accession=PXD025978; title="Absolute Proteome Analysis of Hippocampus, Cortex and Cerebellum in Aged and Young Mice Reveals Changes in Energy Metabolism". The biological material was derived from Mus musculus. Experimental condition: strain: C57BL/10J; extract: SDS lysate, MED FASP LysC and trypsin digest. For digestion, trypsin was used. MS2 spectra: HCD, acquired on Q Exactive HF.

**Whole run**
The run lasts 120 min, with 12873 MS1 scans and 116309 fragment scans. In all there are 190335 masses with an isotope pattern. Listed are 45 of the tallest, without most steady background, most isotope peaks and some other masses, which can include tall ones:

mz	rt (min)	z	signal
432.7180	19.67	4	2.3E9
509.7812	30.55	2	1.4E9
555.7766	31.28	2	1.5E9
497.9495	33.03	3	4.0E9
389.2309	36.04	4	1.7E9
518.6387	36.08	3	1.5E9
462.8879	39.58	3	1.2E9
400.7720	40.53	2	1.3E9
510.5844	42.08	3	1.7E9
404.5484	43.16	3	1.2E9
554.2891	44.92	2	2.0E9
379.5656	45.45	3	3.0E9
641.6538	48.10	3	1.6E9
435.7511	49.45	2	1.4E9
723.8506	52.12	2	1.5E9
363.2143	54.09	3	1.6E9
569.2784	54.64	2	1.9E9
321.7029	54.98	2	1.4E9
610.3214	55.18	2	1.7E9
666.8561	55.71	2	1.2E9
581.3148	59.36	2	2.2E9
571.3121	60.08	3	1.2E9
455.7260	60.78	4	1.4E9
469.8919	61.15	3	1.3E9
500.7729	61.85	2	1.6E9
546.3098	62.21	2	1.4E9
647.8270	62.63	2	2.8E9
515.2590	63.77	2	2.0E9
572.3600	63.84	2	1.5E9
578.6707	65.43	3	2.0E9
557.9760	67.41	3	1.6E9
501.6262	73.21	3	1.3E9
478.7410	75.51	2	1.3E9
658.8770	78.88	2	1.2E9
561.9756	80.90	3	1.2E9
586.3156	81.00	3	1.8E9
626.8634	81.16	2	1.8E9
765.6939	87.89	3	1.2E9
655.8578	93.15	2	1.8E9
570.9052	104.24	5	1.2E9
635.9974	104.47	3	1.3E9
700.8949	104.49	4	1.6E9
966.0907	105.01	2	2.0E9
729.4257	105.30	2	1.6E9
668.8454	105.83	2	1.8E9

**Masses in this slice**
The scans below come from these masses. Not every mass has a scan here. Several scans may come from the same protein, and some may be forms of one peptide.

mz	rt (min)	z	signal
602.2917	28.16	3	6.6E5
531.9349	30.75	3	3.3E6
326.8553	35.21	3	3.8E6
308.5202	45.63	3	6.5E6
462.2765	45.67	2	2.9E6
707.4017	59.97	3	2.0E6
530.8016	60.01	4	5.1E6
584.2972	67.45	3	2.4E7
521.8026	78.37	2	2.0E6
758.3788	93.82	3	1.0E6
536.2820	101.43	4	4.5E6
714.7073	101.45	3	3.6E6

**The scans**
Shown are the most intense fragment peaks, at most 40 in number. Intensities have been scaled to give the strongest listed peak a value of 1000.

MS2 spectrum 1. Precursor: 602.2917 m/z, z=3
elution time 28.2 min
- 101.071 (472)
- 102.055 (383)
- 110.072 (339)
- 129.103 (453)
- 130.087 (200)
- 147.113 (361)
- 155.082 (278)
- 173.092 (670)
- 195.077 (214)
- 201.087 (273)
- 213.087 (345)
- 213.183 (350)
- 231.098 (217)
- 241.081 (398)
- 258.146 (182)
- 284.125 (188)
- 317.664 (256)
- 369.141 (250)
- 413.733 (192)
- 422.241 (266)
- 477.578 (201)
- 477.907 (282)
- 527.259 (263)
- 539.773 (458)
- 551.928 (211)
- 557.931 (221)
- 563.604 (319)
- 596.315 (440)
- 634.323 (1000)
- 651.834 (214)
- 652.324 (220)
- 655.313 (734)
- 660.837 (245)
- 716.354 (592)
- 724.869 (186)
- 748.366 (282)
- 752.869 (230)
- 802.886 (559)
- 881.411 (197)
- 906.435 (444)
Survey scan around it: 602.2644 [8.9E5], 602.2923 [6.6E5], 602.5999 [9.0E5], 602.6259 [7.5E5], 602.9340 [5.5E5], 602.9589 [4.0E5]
Peptide: EATSRQPEGTNPDFQK (confidence 90%)
Source protein: G protein-regulated inducer of neurite outgrowth 3 (Gprin3, Q8BWS5)
Assignments: Q immonium (101.071) | a1+ (102.055) | y1-H2O+ (129.103) | y1-NH3+ (130.087) | y1+ (147.113) | a2+ (173.092) | b2+ (201.087) | internal PD (213.087) | y2-NH3+ (258.146) | b3-H2O+ (284.125) | y5++ (317.664) | y3+ (422.241) | b5-H2O+ (527.259) | y5+ (634.323) | b6-H2O+ (655.313) | y6+ (748.366) | y14++ (802.886) | b8-H2O+ (881.411) | y8+ (906.435)

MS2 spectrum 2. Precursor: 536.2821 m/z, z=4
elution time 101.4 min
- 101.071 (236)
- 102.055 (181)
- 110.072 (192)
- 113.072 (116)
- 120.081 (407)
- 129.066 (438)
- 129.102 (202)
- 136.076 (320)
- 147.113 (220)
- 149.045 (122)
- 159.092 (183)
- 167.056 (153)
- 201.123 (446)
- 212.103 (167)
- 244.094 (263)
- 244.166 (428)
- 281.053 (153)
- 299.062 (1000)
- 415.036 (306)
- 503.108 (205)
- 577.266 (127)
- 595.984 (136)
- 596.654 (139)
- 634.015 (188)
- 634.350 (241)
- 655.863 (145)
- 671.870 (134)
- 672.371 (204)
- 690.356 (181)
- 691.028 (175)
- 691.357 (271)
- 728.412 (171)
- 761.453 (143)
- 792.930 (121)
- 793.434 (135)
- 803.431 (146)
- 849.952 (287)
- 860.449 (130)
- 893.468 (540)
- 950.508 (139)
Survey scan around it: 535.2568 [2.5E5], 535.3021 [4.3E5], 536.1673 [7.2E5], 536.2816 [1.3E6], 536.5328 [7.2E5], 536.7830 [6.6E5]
Peptide: AGDLSNELVRHFLIECTPK (confidence 99%)
Source protein: Tensin-3 (Tns3, Q5SSZ5)
Assignments: a2+ (101.071) | E immonium (102.055) | H immonium (110.072) | F immonium (120.081) | b2+ (129.066) | y1-H2O+ (129.102) | y1+ (147.113) | internal LS (201.123) | b3+ (244.094) | y2+ (244.166) | y5+ (577.266) | y15+++ (595.984) | y11++ (671.870) | y11++ M+1 (672.371) | y6+ (690.356) | y18+++ (691.028) | y18+++ M+1 (691.357) | y12++ (728.412) | y13++ (792.930) | y13++ M+1 (793.434) | y7+ (803.431) | y14++ (849.952) | y15++ (893.468) | y8+ (950.508)

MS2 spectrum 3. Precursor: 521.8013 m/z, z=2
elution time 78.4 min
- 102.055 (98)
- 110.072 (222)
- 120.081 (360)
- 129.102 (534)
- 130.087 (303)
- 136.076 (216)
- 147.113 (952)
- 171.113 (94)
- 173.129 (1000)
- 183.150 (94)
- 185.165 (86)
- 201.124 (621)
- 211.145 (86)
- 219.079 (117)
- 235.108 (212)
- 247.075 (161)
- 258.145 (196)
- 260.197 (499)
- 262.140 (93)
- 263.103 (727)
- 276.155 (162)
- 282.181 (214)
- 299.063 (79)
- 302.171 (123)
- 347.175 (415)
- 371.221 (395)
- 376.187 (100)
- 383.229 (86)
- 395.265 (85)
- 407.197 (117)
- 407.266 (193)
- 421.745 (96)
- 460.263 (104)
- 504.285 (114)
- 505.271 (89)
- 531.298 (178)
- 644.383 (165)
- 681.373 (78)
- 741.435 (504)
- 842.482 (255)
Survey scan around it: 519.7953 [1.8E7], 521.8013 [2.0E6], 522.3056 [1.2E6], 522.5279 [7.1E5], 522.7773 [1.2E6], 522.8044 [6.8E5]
Peptide: SITPLALPCK (confidence 99%)
Source protein: Tensin-3 (Tns3, Q5SSZ5)
Assignments: y1-H2O+ (129.102) | y1-NH3+ (130.087) | y1+ (147.113) | a2+ (173.129) | internal PL-CO (183.150) | b2+ (201.124) | internal PL (211.145) | internal PLA (282.181) | b3+ (302.171) | y3+ (347.175) | y7++ (371.221) | internal TPLA (383.229) | internal PLAL (395.265) | y8++ (421.745) | y4+ (460.263) | y5+ (531.298) | y6+ (644.383) | y7+ (741.435) | y8+ (842.482)

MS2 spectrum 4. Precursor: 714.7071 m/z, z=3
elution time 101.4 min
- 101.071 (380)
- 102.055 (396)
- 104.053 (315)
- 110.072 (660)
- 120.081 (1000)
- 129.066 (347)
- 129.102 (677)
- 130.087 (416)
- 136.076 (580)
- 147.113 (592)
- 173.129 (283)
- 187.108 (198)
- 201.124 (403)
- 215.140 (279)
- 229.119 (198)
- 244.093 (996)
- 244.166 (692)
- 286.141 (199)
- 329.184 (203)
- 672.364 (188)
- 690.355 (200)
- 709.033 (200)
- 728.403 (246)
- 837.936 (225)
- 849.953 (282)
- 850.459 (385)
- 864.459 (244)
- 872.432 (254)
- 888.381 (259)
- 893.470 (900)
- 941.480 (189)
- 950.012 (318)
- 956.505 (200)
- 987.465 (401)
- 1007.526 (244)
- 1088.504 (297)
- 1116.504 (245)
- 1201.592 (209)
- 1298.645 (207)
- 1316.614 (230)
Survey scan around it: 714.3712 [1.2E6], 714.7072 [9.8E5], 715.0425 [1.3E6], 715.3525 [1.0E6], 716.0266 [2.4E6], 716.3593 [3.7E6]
The same neutral mass as scan 2, at another charge and at about the same time. Shared peaks include that scan's b2+, b3+, y1+, y2+, y6+, y14++ and y15++.
Peptide: AGDLSNELVRHFLIECTPK (confidence 90%)
Source protein: Tensin-3 (Tns3, Q5SSZ5)
Assignments: a2+ (101.071) | E immonium (102.055) | H immonium (110.072) | F immonium (120.081) | b2+ (129.066) | y1-H2O+ (129.102) | y1-NH3+ (130.087) | y1+ (147.113) | internal LS-CO (173.129) | internal LS (201.124) | internal DL (229.119) | b3+ (244.093) | y2+ (244.166) | internal GDL (286.141) | y6+ (690.355) | prec-NH3+++ (709.033) | y14++ (849.953) | y14++ M+1 (850.459) | y15++ (893.470) | y16++ (950.012) | y17++ (1007.526)

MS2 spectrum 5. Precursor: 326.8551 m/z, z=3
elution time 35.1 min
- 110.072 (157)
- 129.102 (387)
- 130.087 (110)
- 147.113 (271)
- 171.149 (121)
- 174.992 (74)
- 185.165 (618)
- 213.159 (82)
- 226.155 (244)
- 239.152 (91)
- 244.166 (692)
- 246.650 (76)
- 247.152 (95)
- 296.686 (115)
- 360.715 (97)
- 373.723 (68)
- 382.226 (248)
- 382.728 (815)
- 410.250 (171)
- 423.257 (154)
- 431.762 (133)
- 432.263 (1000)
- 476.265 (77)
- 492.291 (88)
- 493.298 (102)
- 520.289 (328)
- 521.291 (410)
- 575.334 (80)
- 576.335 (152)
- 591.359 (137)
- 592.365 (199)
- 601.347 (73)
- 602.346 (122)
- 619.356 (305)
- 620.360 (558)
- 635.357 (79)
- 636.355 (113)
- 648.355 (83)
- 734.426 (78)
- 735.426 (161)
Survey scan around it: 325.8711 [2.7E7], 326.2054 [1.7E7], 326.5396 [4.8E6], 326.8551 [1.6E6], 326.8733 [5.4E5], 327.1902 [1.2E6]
Peptide: LHSFHIPK (confidence 25%); else ALAMGYKPK (confidence 10%); else none of these (confidence 65%)
More than one sequence is compatible with the scan.
Source protein: Tyrosine-protein kinase BAZ1B (Baz1b, Q9Z277), if the peptide is right
Assignments (best match): H immonium (110.072) | y1-H2O+ (129.102) | y1-NH3+ (130.087) | y1+ (147.113) | y2-H2O+ (226.155) | y2+ (244.166)

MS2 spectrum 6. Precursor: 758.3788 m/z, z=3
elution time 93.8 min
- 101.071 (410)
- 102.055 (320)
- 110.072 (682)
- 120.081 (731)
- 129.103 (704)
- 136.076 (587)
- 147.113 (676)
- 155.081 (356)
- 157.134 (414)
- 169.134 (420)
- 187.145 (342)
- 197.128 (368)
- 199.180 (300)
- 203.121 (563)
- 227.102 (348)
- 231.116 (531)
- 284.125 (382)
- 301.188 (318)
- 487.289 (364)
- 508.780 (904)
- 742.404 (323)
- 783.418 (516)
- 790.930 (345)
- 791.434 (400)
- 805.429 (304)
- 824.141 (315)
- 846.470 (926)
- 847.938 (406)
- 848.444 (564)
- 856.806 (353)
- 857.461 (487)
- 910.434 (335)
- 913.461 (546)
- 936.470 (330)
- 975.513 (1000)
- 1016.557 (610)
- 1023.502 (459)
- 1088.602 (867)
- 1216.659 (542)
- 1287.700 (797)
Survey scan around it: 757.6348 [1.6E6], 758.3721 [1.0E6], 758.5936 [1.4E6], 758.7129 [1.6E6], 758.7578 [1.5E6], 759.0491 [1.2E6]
Peptide: GGLGYMEGTSEFEARVISLEK (confidence 90%)
Source protein: Tyrosine-protein kinase BAZ1B (Baz1b, Q9Z277)
Assignments: E immonium (102.055) | F immonium (120.081) | y1-H2O+ (129.103) | Y immonium (136.076) | y1+ (147.113) | y14++ (783.418) | y15++ (847.938) | y15++ M+1 (848.444) | y16++ (913.461) | y18++ (1023.502)

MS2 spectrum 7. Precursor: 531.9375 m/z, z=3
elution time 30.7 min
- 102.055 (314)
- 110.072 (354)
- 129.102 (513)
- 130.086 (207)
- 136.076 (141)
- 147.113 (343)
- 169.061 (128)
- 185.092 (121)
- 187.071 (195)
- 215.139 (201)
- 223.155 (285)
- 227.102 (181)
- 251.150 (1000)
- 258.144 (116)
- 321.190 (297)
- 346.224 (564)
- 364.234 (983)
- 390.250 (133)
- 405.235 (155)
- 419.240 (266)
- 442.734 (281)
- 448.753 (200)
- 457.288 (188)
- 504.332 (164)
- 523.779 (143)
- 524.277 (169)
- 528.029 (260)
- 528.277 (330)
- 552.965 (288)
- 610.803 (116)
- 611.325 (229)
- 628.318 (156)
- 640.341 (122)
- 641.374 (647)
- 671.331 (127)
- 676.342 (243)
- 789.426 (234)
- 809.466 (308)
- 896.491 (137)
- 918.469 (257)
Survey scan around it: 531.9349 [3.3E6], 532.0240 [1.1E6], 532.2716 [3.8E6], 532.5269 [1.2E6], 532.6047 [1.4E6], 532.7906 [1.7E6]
Peptide: EGEGPEVSPAPSPGRK (confidence 90%)
Source protein: G protein-regulated inducer of neurite outgrowth 3 (Gprin3, Q8BWS5)
Assignments: a1+ (102.055) | y1-H2O+ (129.102) | y1-NH3+ (130.086) | y1+ (147.113) | b2-H2O+ (169.061) | b2+ (187.071) | y6++ (321.190) | y8++ (405.235) | y9++ (448.753) | y4+ (457.288) | y6+ (641.374) | y8+ (809.466) | y9+ (896.491)

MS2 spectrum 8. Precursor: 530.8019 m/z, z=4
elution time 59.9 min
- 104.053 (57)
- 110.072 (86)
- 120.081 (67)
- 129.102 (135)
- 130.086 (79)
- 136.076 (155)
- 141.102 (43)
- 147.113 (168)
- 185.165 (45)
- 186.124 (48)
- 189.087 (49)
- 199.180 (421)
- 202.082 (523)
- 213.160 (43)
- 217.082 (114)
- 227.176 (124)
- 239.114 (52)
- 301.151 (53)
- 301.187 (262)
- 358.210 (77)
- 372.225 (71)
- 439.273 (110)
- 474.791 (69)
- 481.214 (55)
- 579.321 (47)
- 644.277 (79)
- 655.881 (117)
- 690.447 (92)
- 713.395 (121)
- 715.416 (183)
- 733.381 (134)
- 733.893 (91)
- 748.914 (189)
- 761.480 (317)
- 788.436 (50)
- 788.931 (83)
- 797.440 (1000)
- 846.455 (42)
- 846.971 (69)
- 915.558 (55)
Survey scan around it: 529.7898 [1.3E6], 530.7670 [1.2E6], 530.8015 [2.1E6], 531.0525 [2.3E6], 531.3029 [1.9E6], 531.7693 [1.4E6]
Peptide: IISNVPADSLIRTERPPNK (confidence 90%)
Source protein: Tyrosine-protein kinase BAZ1B (Baz1b, Q9Z277)
Assignments: y1-H2O+ (129.102) | y1-NH3+ (130.086) | y1+ (147.113) | a2+ (199.180) | internal SN (202.082) | b2+ (227.176) | internal SNV (301.151) | y3+ (358.210) | y11++ (655.881) | y12++ (713.395) | y13++ (748.914) | y14-H2O++ (788.436) | y14-NH3++ (788.931) | y14++ (797.440) | y15++ (846.971)

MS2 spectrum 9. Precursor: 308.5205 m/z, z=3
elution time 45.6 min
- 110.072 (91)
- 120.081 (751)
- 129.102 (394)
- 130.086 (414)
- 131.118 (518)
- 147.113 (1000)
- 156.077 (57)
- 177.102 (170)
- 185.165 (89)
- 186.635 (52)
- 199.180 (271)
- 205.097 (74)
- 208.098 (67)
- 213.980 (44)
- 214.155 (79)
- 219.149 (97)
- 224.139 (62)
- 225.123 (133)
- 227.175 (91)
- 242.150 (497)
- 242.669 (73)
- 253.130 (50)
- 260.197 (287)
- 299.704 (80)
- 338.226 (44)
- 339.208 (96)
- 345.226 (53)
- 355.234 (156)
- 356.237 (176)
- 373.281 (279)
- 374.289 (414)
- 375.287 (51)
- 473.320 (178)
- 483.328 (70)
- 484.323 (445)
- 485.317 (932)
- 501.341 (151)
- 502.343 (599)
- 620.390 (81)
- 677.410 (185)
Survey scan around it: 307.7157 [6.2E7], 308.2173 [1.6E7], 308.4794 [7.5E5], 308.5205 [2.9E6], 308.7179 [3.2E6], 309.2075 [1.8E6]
Peptide: VFGFVARK (confidence 99%)
Source protein: Tensin-3 (Tns3, Q5SSZ5)
Assignments: F immonium (120.081) | y1-H2O+ (129.102) | y1-NH3+ (130.086) | y1+ (147.113) | a2+ (219.149) | y6++ (339.208) | y4+ (473.320) | y5+ (620.390) | y6+ (677.410)

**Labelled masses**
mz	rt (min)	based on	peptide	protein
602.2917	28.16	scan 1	EATSRQPEGTNPDFQK	Gprin3
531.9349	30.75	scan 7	EGEGPEVSPAPSPGRK	Gprin3
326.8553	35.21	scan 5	LHSFHIPK (only a guess)	Baz1b, if the peptide is right
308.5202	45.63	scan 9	VFGFVARK	Tns3
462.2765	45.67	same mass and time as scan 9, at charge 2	VFGFVARK	Tns3
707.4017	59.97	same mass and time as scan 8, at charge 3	IISNVPADSLIRTERPPNK	Baz1b
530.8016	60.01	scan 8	IISNVPADSLIRTERPPNK	Baz1b
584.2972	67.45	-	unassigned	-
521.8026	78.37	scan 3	SITPLALPCK	Tns3
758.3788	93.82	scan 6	GGLGYMEGTSEFEARVISLEK	Baz1b
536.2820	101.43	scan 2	AGDLSNELVRHFLIECTPK	Tns3
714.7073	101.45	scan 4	AGDLSNELVRHFLIECTPK	Tns3

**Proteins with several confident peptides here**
- Scans 1 and 7: 2 peptides of G protein-regulated inducer of neurite outgrowth 3 (Gprin3, Q8BWS5). These scans cover residues 438-453 and 561-576 of its 763 residues.
- Scans 2, 3, 4 and 9: 3 peptides of Tensin-3 (Tns3, Q5SSZ5). These scans cover residues 1221-1239, 1263-1272 and 1394-1401 of its 1440 residues.
- Scans 6 and 8: 2 peptides of Tyrosine-protein kinase BAZ1B (Baz1b, Q9Z277). These scans cover residues 232-250 and 1069-1089 of its 1479 residues. Scan 5 may belong here too.